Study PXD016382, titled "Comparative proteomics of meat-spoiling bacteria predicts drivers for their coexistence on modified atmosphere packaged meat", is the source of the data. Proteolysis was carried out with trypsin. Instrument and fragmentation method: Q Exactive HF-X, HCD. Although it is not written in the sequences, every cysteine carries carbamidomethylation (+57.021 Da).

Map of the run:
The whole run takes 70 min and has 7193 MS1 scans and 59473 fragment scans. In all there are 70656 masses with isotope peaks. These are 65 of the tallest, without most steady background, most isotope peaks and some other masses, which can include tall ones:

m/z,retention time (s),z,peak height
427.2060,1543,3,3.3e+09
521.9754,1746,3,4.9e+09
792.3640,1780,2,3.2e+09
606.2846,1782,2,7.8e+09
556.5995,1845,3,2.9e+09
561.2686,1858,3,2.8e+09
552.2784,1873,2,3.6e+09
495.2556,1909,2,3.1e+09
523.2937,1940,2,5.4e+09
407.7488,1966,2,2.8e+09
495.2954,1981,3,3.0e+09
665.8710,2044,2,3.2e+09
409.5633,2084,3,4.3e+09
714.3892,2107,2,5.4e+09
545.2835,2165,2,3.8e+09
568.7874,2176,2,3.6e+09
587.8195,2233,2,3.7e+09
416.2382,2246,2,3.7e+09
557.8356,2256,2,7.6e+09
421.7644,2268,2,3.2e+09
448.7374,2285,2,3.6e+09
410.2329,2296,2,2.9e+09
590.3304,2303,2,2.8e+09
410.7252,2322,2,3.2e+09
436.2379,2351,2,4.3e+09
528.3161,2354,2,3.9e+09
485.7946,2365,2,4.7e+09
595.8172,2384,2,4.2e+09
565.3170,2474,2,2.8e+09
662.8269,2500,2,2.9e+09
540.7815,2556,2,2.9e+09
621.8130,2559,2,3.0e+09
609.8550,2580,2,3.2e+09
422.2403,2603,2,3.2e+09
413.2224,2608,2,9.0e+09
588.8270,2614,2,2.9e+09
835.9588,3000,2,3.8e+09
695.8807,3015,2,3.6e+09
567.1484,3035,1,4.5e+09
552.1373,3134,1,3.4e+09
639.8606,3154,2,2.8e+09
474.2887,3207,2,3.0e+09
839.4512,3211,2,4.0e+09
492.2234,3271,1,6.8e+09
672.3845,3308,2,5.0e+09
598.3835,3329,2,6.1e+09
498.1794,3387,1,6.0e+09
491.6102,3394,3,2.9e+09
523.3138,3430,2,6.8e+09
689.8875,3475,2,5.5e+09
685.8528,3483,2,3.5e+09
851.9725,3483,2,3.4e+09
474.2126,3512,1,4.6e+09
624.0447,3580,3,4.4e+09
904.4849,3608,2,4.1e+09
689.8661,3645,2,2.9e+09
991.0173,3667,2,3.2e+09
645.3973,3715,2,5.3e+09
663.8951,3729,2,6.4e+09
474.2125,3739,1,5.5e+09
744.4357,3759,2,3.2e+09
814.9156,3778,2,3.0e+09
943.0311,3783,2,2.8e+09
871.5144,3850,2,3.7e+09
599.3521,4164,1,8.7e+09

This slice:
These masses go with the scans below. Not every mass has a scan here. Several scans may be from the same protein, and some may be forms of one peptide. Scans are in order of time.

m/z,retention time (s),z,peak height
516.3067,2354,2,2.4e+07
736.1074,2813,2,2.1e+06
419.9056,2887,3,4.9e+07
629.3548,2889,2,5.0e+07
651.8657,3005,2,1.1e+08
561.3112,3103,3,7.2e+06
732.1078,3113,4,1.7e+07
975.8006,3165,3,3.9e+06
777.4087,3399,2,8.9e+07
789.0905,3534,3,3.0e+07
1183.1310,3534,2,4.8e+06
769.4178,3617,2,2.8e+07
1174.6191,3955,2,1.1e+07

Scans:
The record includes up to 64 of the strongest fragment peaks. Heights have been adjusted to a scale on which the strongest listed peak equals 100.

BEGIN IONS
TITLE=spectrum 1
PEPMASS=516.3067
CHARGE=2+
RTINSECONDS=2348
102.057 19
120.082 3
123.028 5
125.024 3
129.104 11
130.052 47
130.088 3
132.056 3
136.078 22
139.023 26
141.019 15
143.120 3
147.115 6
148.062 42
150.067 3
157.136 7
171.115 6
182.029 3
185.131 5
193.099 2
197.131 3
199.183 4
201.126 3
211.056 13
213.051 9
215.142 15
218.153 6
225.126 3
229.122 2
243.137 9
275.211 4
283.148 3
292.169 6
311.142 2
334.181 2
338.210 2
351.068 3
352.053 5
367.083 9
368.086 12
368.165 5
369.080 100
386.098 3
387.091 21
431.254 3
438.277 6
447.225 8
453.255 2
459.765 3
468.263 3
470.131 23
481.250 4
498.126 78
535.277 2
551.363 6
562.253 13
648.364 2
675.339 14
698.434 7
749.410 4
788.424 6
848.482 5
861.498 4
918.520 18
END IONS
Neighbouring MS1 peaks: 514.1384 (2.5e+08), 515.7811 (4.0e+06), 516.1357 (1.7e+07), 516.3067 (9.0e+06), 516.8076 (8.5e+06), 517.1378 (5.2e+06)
Leading candidate: IGYFIYKK (fairly high)
Protein: Carbamoyl-phosphate synthase small subunit (CKN69_01940, A0A5F0MX12)
Marked peaks: imm(F) at 120.082 | y1-H2O at 129.104 | y1-NH3 at 130.088 | imm(Y) at 136.078 | a2 at 143.120 | y1 at 147.115 | b2 at 171.115 | y2 at 275.211 | b3 at 334.181 | y6 2+ at 431.254 | y3 at 438.277 | a4 at 453.255 | y7 2+ at 459.765 | b4 at 481.250 | y4 at 551.363 | y5 at 698.434 | y6 at 861.498 | y7 at 918.520
Likely also present: AIVTLTAESK, 2+, precursor 516.81. Ions: b2 at 185.131 | y5 at 535.277 | y6 at 648.364 | y7 at 749.410 | y8 at 848.482

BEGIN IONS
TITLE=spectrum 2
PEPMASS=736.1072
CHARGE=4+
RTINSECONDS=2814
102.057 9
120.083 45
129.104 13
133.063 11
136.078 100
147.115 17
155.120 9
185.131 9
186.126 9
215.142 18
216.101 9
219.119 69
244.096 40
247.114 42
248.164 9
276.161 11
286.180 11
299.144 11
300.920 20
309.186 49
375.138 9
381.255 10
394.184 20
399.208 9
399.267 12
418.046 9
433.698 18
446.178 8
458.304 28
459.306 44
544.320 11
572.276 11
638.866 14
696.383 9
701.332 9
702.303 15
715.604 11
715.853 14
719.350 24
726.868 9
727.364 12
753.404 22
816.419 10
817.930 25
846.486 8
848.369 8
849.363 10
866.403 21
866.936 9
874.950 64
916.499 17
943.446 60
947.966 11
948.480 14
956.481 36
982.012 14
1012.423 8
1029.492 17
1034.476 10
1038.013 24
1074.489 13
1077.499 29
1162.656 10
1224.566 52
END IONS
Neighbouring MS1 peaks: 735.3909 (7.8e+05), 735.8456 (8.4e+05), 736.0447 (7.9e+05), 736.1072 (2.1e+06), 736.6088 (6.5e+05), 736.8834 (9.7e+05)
Leading candidate: QSLENFM(ox)YYNENDLIRPVNGQHDK selected as M+1 (fairly high)
Protein: Carbamoyl-phosphate synthase small subunit (CKN69_01940, A0A5F0MX12)
Marked peaks: imm(E) at 102.057 | imm(F) at 120.083 | y1-H2O at 129.104 | imm(Y) at 136.078 | y1 at 147.115 | b2 at 216.101 | y3 at 399.208 | b5 at 572.276 | y11 2+ at 638.866 | y12 2+ at 696.383 | b6-H2O at 701.332 | b6 at 719.350 | y13 2+ at 753.404 | y14 2+ at 817.930 | b7-H2O at 848.369 | b7-NH3 at 849.363 | y15 2+ at 874.950 | y16-NH3 2+ at 947.966 | y16 2+ at 956.481 | b8-NH3 at 1012.423 | y17 2+ at 1038.013

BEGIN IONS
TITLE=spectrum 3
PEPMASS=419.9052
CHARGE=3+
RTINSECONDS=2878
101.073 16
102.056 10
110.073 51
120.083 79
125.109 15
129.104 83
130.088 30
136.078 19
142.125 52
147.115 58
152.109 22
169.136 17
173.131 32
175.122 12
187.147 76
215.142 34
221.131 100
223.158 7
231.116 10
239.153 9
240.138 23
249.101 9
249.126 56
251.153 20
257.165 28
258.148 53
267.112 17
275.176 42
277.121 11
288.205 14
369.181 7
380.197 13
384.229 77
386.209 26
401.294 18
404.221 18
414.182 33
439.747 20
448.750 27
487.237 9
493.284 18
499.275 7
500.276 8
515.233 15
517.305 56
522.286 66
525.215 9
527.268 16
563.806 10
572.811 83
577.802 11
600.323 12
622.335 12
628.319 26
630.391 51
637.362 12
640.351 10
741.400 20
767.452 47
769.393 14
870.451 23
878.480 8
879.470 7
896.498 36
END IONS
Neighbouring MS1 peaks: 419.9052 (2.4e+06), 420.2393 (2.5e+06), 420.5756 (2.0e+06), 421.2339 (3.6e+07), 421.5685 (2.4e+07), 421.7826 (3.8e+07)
Leading candidate: LTFEHLLEQK (high)
Protein: Carbamoyl-phosphate synthase small subunit (CKN69_01940, A0A5F0MX12)
Marked peaks: imm(Q) at 101.073 | imm(E) at 102.056 | imm(H) at 110.073 | imm(F) at 120.083 | y1-H2O at 129.104 | y1-NH3 at 130.088 | y1 at 147.115 | a2 at 187.147 | b2 at 215.142 | internal TF-CO at 221.131 | internal HL-CO at 223.158 | internal TF-H2O at 231.116 | internal EH-H2O at 249.101 | internal TF at 249.126 | internal HL at 251.153 | y2-H2O at 257.165 | y2-NH3 at 258.148 | internal EH at 267.112 | y2 at 275.176 | internal FE at 277.121 | internal EHL at 380.197 | y6 2+ at 384.229 | y3-H2O at 386.209 | y3 at 404.221 | internal FEH at 414.182 | y7-H2O 2+ at 439.747 | y7 2+ at 448.750 | internal EHLL at 493.284 | y4-NH3 at 500.276 | internal TFEH at 515.233 | y4 at 517.305 | y8 2+ at 522.286 | internal FEHL at 527.268 | y9-H2O 2+ at 563.806 | y9 2+ at 572.811 | a5 at 600.323 | b5 at 628.319 | y5 at 630.391 | b6 at 741.400 | y6 at 767.452 | y7-H2O at 878.480 | y7-NH3 at 879.470 | y7 at 896.498

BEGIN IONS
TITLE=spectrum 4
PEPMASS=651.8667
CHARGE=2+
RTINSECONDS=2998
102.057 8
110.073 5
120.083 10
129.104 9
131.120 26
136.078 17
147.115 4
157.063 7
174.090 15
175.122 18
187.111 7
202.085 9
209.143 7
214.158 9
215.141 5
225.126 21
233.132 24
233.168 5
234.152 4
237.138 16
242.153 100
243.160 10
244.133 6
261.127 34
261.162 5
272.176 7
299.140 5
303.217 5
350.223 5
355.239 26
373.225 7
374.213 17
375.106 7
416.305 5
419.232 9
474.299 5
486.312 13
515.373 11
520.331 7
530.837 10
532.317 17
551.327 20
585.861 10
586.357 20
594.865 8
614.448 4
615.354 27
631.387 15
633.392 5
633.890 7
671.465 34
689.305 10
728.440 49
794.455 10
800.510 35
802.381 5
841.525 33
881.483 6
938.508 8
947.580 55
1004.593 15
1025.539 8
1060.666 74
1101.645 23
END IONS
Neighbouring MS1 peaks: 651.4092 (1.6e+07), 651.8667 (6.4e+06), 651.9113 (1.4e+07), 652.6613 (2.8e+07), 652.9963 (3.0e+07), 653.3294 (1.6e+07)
Leading candidate: NSPYIIEITPR (high)
Protein: Carbamoyl-phosphate synthase small subunit (CKN69_01940, A0A5F0MX12)
Marked peaks: imm(E) at 102.057 | imm(Y) at 136.078 | a2 at 174.090 | y1 at 175.122 | b2 at 202.085 | y2 at 272.176 | b3 at 299.140 | y3 at 373.225 | internal PYI at 374.213 | y4 at 486.312 | y9 2+ at 551.327 | y5 at 615.354 | y6 at 728.440 | y7 at 841.525 | y8 at 1004.593 | y9 at 1101.645

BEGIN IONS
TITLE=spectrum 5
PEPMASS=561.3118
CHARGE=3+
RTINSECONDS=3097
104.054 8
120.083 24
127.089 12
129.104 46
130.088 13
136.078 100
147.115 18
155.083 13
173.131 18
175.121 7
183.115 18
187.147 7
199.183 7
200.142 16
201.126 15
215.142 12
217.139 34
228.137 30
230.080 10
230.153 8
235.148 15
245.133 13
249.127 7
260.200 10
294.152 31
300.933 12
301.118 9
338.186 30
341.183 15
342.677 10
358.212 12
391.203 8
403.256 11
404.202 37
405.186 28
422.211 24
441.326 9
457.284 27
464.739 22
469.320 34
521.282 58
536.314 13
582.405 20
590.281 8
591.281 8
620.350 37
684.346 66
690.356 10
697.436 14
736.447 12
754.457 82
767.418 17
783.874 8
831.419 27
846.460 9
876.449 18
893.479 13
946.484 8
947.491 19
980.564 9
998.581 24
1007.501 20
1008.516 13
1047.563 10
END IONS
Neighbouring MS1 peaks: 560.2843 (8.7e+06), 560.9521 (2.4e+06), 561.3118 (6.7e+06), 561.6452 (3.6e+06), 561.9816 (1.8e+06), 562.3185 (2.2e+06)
Leading candidate: KLNILDGPFYVQM(ox)K (high)
Protein: Carbamoyl-phosphate synthase small subunit (CKN69_01940, A0A5F0MX12)
Marked peaks: imm(M) at 104.054 | imm(F) at 120.083 | internal GP-CO at 127.089 | y1-H2O at 129.104 | y1-NH3 at 130.088 | imm(Y) at 136.078 | y1 at 147.115 | internal GP at 155.083 | internal LN-CO at 200.142 | internal PF-CO at 217.139 | internal LN at 228.137 | y2-CH4SO at 230.153 | internal PF at 245.133 | y2 at 294.152 | y5 2+ at 342.677 | y3-CH4SO at 358.212 | internal YVQ at 391.203 | y3-H2O at 404.202 | y3-NH3 at 405.186 | y3 at 422.211 | a4 at 441.326 | y4-CH4SO at 457.284 | y7 2+ at 464.739 | b4 at 469.320 | y4 at 521.282 | b5 at 582.405 | y5-CH4SO at 620.350 | y5 at 684.346 | b6 at 697.436 | b7-H2O at 736.447 | b7 at 754.457 | y6-CH4SO at 767.418 | y6 at 831.419 | b9-H2O at 980.564 | b9 at 998.581

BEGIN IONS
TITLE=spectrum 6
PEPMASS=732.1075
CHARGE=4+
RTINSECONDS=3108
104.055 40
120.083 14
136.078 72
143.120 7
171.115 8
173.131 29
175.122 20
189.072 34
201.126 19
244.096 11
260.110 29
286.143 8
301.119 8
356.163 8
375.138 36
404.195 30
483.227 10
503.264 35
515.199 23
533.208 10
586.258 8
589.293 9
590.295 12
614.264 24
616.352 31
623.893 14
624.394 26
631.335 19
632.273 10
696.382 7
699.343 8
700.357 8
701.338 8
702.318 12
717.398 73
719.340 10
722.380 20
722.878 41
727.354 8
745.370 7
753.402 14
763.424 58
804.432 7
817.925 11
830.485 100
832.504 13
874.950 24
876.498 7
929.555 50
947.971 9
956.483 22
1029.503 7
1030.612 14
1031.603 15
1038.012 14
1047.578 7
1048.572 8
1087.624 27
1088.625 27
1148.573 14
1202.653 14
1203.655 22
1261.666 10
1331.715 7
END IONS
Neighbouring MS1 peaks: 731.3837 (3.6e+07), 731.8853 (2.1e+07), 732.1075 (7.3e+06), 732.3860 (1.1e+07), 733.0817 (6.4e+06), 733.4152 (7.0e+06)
Leading candidate: QSLENFMYYNENDLIRPVNGQHDK selected as M+1 (fairly high)
Protein: Carbamoyl-phosphate synthase small subunit (CKN69_01940, A0A5F0MX12)
Marked peaks: imm(M) at 104.055 | imm(F) at 120.083 | imm(Y) at 136.078 | y12 2+ at 696.382 | b6-H2O at 701.338 | b6-NH3 at 702.318 | b6 at 719.340 | precursor-H2O 4+ at 727.354 | y13 2+ at 753.402 | y14 2+ at 817.925 | y15 2+ at 874.950 | y16-NH3 2+ at 947.971 | y16 2+ at 956.483 | y17-NH3 2+ at 1029.503 | y17 2+ at 1038.012

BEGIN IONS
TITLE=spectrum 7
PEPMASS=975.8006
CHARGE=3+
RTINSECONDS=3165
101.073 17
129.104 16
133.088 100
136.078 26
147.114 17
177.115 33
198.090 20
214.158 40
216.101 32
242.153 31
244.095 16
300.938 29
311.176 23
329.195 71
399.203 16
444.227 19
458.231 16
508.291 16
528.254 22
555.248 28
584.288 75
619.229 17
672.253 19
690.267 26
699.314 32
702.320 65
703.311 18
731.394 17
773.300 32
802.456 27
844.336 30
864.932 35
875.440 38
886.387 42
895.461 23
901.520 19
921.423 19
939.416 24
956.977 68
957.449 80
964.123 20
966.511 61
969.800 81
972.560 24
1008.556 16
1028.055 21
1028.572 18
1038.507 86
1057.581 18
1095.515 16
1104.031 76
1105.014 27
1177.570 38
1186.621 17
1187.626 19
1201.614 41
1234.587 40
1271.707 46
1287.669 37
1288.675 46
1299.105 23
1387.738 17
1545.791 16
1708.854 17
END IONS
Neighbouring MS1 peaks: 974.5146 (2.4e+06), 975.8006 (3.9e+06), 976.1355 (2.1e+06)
Leading candidate: QSLENFMYYNENDLIRPVN(deam)GQHDK (high)
Protein: Carbamoyl-phosphate synthase small subunit (CKN69_01940, A0A5F0MX12)
Marked peaks: a1 at 101.073 | y1-H2O at 129.104 | imm(Y) at 136.078 | y1 at 147.114 | b2-H2O at 198.090 | b2 at 216.101 | internal EN at 244.095 | b3-H2O at 311.176 | y3 at 399.203 | b4 at 458.231 | b5-NH3 at 555.248 | y5 at 584.288 | y6 at 699.314 | b6-NH3 at 702.320 | y15 2+ at 875.440 | y16 2+ at 956.977 | precursor-H2O 3+ at 969.800 | y17 2+ at 1038.507 | y18-NH3 2+ at 1095.515 | y18 2+ at 1104.031 | y19 2+ at 1177.570 | y20 2+ at 1234.587 | y21 2+ at 1299.105

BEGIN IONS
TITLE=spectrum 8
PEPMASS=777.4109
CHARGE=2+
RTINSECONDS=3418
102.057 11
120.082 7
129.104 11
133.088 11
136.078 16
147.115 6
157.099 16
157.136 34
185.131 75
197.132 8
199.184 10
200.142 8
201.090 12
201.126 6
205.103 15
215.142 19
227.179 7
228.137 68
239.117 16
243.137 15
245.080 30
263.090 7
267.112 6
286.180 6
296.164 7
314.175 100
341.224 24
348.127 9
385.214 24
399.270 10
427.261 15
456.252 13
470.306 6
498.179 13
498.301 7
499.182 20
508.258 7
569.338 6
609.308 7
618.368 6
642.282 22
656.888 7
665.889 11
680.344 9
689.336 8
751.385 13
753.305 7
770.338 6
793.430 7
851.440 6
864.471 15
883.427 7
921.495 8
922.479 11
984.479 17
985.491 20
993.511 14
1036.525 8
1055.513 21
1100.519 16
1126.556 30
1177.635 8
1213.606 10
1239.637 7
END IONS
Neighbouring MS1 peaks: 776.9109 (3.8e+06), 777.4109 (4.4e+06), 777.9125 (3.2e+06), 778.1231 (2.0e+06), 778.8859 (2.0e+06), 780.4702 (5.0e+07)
Leading candidate: LAEIAATIQHELED selected as M+1 (fairly high)
Protein: HIT family protein (MX635_07325, A0AAW8RDK6)
Marked peaks: imm(E) at 102.057 | a2 at 157.136 | b2 at 185.131 | internal TI-H2O at 197.132 | internal AE at 201.090 | internal TI at 215.142 | internal HE-CO at 239.117 | internal EI at 243.137 | y2-H2O at 245.080 | y2 at 263.090 | internal HE at 267.112 | a3 at 286.180 | b3-H2O at 296.164 | b3 at 314.175 | internal AEIA at 385.214 | b4 at 427.261 | a5 at 470.306 | b5 at 498.301 | internal IQHE at 508.258 | b6 at 569.338 | y5 at 642.282 | y6 at 770.338 | y7 at 883.427 | y8 at 984.479 | y9 at 1055.513 | y10 at 1126.556 | b11 at 1177.635 | y11 at 1239.637

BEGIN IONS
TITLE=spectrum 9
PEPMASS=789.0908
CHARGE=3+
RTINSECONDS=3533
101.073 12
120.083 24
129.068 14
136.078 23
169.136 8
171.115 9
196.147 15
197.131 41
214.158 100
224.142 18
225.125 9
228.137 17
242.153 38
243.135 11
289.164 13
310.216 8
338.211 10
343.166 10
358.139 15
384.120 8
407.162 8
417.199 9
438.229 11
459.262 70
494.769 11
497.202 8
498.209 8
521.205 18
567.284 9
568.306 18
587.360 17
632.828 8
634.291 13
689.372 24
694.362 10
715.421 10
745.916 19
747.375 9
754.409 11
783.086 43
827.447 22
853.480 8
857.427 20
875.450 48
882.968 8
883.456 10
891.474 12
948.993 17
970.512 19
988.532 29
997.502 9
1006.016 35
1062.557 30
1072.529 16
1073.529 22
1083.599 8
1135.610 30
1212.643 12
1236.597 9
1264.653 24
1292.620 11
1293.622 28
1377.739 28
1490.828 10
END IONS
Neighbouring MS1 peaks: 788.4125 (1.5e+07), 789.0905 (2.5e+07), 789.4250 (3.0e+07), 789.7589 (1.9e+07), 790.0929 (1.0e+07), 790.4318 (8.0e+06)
Leading candidate: QIINDQYILEFICQKPNTK (high)
Protein: Carbamoyl-phosphate synthase small subunit (CKN69_01940, A0A5F0MX12)
Marked peaks: a1 at 101.073 | imm(F) at 120.083 | imm(Y) at 136.078 | a2 at 214.158 | b2-H2O at 224.142 | b2-NH3 at 225.125 | internal IN at 228.137 | b2 at 242.153 | internal LE at 243.135 | b3-NH3 at 338.211 | internal IND at 343.166 | internal NDQ at 358.139 | internal DQY at 407.162 | internal CQK at 417.199 | y7 2+ at 438.229 | y4 at 459.262 | y8 2+ at 494.769 | internal NDQY at 521.205 | b5-NH3 at 567.284 | y9 2+ at 568.306 | y5 at 587.360 | y10 2+ at 632.828 | y11 2+ at 689.372 | b6-H2O at 694.362 | y6 at 715.421 | y12 2+ at 745.916 | precursor-H2O 3+ at 783.086 | y13 2+ at 827.447 | b7-H2O at 857.427 | y7 at 875.450 | y14-NH3 2+ at 882.968 | y14 2+ at 891.474 | y15 2+ at 948.993 | b8-H2O at 970.512 | y8 at 988.532 | y16-NH3 2+ at 997.502 | y16 2+ at 1006.016 | y17 2+ at 1062.557 | b9-H2O at 1083.599 | y9 at 1135.610 | b10-H2O at 1212.643 | y10 at 1264.653 | y11 at 1377.739 | y12 at 1490.828

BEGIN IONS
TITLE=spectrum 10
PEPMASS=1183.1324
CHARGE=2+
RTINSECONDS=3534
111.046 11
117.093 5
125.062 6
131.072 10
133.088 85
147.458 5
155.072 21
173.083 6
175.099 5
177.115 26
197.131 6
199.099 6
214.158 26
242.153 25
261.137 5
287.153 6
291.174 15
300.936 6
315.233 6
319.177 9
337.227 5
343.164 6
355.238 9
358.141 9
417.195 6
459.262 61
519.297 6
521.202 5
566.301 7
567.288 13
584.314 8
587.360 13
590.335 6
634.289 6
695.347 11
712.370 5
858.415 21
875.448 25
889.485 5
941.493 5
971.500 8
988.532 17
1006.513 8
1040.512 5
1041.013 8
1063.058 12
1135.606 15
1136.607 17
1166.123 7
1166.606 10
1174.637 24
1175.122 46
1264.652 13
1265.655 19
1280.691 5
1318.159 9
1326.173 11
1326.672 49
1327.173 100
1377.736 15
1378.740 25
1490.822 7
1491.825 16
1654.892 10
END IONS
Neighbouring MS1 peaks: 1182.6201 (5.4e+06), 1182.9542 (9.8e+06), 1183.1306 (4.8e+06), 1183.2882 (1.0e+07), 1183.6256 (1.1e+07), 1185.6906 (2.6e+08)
Same neutral mass as scan 9, at another charge and at about the same time. The peaks in common include that scan's y4, y5, y7, y8, y9, y10, y11 and y12.
Leading candidate: QIINDQYILEFICQKPNTK (high)
Protein: Carbamoyl-phosphate synthase small subunit (CKN69_01940, A0A5F0MX12)
Marked peaks: a2 at 214.158 | b2 at 242.153 | b3-H2O at 337.227 | internal IND at 343.164 | b3 at 355.238 | internal NDQ at 358.141 | internal CQK at 417.195 | y4 at 459.262 | internal NDQY at 521.202 | b5-H2O at 566.301 | b5-NH3 at 567.288 | b5 at 584.314 | y5 at 587.360 | b6-NH3 at 695.347 | b6 at 712.370 | b7-NH3 at 858.415 | y7 at 875.448 | b8-NH3 at 971.500 | y8 at 988.532 | y9 at 1135.606 | y9 isotope at 1136.607 | y10 at 1264.652 | y10 isotope at 1265.655 | y11 at 1377.736 | y12 at 1490.822

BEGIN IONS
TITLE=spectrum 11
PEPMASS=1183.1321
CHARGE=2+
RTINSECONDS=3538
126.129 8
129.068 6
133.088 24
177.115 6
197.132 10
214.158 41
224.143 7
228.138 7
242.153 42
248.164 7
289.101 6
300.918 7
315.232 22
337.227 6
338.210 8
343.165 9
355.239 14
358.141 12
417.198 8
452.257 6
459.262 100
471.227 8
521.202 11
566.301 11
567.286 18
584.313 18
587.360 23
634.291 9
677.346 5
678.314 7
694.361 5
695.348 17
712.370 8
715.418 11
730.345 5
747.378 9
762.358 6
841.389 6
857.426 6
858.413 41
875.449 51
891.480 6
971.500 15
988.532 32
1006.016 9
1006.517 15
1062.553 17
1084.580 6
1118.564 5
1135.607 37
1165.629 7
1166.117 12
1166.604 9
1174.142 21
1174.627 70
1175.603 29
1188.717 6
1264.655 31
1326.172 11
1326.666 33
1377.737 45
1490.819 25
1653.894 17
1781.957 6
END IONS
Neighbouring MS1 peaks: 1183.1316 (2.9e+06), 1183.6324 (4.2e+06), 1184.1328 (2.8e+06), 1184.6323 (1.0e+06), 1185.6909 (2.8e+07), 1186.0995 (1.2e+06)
Same precursor as scan 10 and at about the same time. The peaks in common include scan 10's y4, y5, y7, y8, y9, y10, y11 and y12.
Leading candidate: QIINDQYILEFICQKPNTK (high)
Protein: Carbamoyl-phosphate synthase small subunit (CKN69_01940, A0A5F0MX12)
Marked peaks: a2 at 214.158 | b2-H2O at 224.143 | internal IN at 228.138 | b2 at 242.153 | y2 at 248.164 | internal CQ at 289.101 | b3-H2O at 337.227 | b3-NH3 at 338.210 | internal IND at 343.165 | b3 at 355.239 | internal NDQ at 358.141 | internal CQK at 417.198 | b4-NH3 at 452.257 | y4 at 459.262 | internal INDQ at 471.227 | b5-H2O at 566.301 | b5-NH3 at 567.286 | b5 at 584.313 | y5 at 587.360 | b6-H2O at 694.361 | b6-NH3 at 695.348 | b6 at 712.370 | y6 at 715.418 | b7-H2O at 857.426 | b7-NH3 at 858.413 | y7 at 875.449 | y14 2+ at 891.480 | b8-NH3 at 971.500 | y8 at 988.532 | y16 2+ at 1006.016 | y16 2+ isotope at 1006.517 | y17 2+ at 1062.553 | b9-NH3 at 1084.580 | y9 at 1135.607 | precursor-NH3 2+ at 1174.627 | y10 at 1264.655 | y11 at 1377.737 | y12 at 1490.819 | y13 at 1653.894 | y14 at 1781.957

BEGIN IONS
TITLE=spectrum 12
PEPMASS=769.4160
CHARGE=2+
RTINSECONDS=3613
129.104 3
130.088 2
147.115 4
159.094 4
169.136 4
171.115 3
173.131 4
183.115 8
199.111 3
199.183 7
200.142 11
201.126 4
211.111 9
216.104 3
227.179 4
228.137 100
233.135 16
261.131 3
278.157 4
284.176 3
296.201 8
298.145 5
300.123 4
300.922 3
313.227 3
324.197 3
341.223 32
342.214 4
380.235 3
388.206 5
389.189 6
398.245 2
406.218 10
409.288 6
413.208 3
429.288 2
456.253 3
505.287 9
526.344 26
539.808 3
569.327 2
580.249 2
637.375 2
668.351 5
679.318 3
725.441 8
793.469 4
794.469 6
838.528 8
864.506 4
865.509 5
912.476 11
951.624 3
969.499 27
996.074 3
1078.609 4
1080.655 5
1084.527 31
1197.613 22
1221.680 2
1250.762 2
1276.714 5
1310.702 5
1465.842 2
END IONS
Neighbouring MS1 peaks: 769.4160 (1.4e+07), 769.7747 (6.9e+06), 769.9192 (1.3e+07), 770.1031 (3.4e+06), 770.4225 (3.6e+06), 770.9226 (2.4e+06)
Leading candidate: LNILDGPFYVQMK (high)
Protein: Carbamoyl-phosphate synthase small subunit (CKN69_01940, A0A5F0MX12)
Marked peaks: y1-H2O at 129.104 | y1-NH3 at 130.088 | y1 at 147.115 | internal IL-CO at 199.183 | a2 at 200.142 | b2-NH3 at 211.111 | internal IL at 227.179 | b2 at 228.137 | y2-NH3 at 261.131 | y2 at 278.157 | a3 at 313.227 | b3-NH3 at 324.197 | b3 at 341.223 | y3-H2O at 388.206 | y3-NH3 at 389.189 | y3 at 406.218 | internal NILD at 456.253 | y4 at 505.287 | y5 at 668.351 | y7 at 912.476 | y8 at 969.499 | y9 at 1084.527 | y10 at 1197.613 | y11 at 1310.702

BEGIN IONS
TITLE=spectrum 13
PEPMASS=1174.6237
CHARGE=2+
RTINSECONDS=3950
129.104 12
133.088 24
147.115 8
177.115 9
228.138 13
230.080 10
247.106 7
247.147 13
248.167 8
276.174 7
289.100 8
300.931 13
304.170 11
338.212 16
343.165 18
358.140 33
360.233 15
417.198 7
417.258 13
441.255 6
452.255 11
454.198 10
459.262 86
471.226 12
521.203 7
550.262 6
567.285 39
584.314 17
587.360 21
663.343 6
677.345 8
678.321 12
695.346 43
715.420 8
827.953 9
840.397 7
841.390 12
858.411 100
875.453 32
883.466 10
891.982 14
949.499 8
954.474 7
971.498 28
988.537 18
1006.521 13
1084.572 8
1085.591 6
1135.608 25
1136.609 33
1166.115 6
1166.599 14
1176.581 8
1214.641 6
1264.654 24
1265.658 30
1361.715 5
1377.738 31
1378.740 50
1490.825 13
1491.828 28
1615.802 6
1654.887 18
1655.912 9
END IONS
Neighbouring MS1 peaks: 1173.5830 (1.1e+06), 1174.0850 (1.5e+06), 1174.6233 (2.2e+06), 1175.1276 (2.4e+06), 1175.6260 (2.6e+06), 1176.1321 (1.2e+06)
Compared with scan 11, this peptide measures about 17.02 Da lighter. The peaks in common include that scan's y5, y6, y7, y8, y9, y10, y11 and y12. Moved by the same mass: scan 11's b5 to 567.285, b6 to 695.346.
Leading candidate: (pyro)-QIINDQYILEFICQKPNTK (high)
Protein: Carbamoyl-phosphate synthase small subunit (CKN69_01940, A0A5F0MX12)
Marked peaks: y1-H2O at 129.104 | y1 at 147.115 | internal IN at 228.138 | internal ND at 230.080 | y2 at 248.167 | internal CQ at 289.100 | b3 at 338.212 | internal IND at 343.165 | internal NDQ at 358.140 | internal CQK at 417.198 | y4-H2O at 441.255 | b4 at 452.255 | y4 at 459.262 | internal INDQ at 471.226 | internal NDQY at 521.203 | b5-NH3 at 550.262 | b5 at 567.285 | y5 at 587.360 | b6-NH3 at 678.321 | b6 at 695.346 | y6 at 715.420 | b7-H2O at 840.397 | b7-NH3 at 841.390 | b7 at 858.411 | y7 at 875.453 | b8-NH3 at 954.474 | b8 at 971.498 | y8 at 988.537 | y9 at 1135.608 | y9 isotope at 1136.609 | y10 at 1264.654 | y10 isotope at 1265.658 | y11 at 1377.738 | y11 isotope at 1378.740 | y12 at 1490.825 | b13-H2O at 1615.802

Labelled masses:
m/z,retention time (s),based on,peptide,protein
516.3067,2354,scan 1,IGYFIYKK,Carbamoyl-phosphate synthase small subunit (A0A5F0MX12)
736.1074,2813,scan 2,QSLENFM(ox)YYNENDLIRPVNGQHDK selected as M+1,Carbamoyl-phosphate synthase small subunit (A0A5F0MX12)
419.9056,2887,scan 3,LTFEHLLEQK,Carbamoyl-phosphate synthase small subunit (A0A5F0MX12)
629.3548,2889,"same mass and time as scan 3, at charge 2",LTFEHLLEQK,Carbamoyl-phosphate synthase small subunit (A0A5F0MX12)
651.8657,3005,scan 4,NSPYIIEITPR,Carbamoyl-phosphate synthase small subunit (A0A5F0MX12)
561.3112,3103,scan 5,KLNILDGPFYVQM(ox)K,Carbamoyl-phosphate synthase small subunit (A0A5F0MX12)
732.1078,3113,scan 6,QSLENFMYYNENDLIRPVNGQHDK selected as M+1,Carbamoyl-phosphate synthase small subunit (A0A5F0MX12)
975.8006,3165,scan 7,QSLENFMYYNENDLIRPVN(deam)GQHDK,Carbamoyl-phosphate synthase small subunit (A0A5F0MX12)
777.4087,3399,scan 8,LAEIAATIQHELED selected as M+1,HIT family protein (A0AAW8RDK6)
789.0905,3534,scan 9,QIINDQYILEFICQKPNTK,Carbamoyl-phosphate synthase small subunit (A0A5F0MX12)
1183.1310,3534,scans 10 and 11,QIINDQYILEFICQKPNTK,Carbamoyl-phosphate synthase small subunit (A0A5F0MX12)
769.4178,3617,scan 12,LNILDGPFYVQMK,Carbamoyl-phosphate synthase small subunit (A0A5F0MX12)
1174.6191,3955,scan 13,(pyro)-QIINDQYILEFICQKPNTK,Carbamoyl-phosphate synthase small subunit (A0A5F0MX12)

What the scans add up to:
- Scans 1, 2, 3, 4, 5, 6, 7, 9, 10, 11, 12 and 13: 7 peptides of Carbamoyl-phosphate synthase small subunit (CKN69_01940, A0A5F0MX12). These scans cover residues 230-243, 247-257, 278-287, 295-313 and 325-356 of its 356 residues.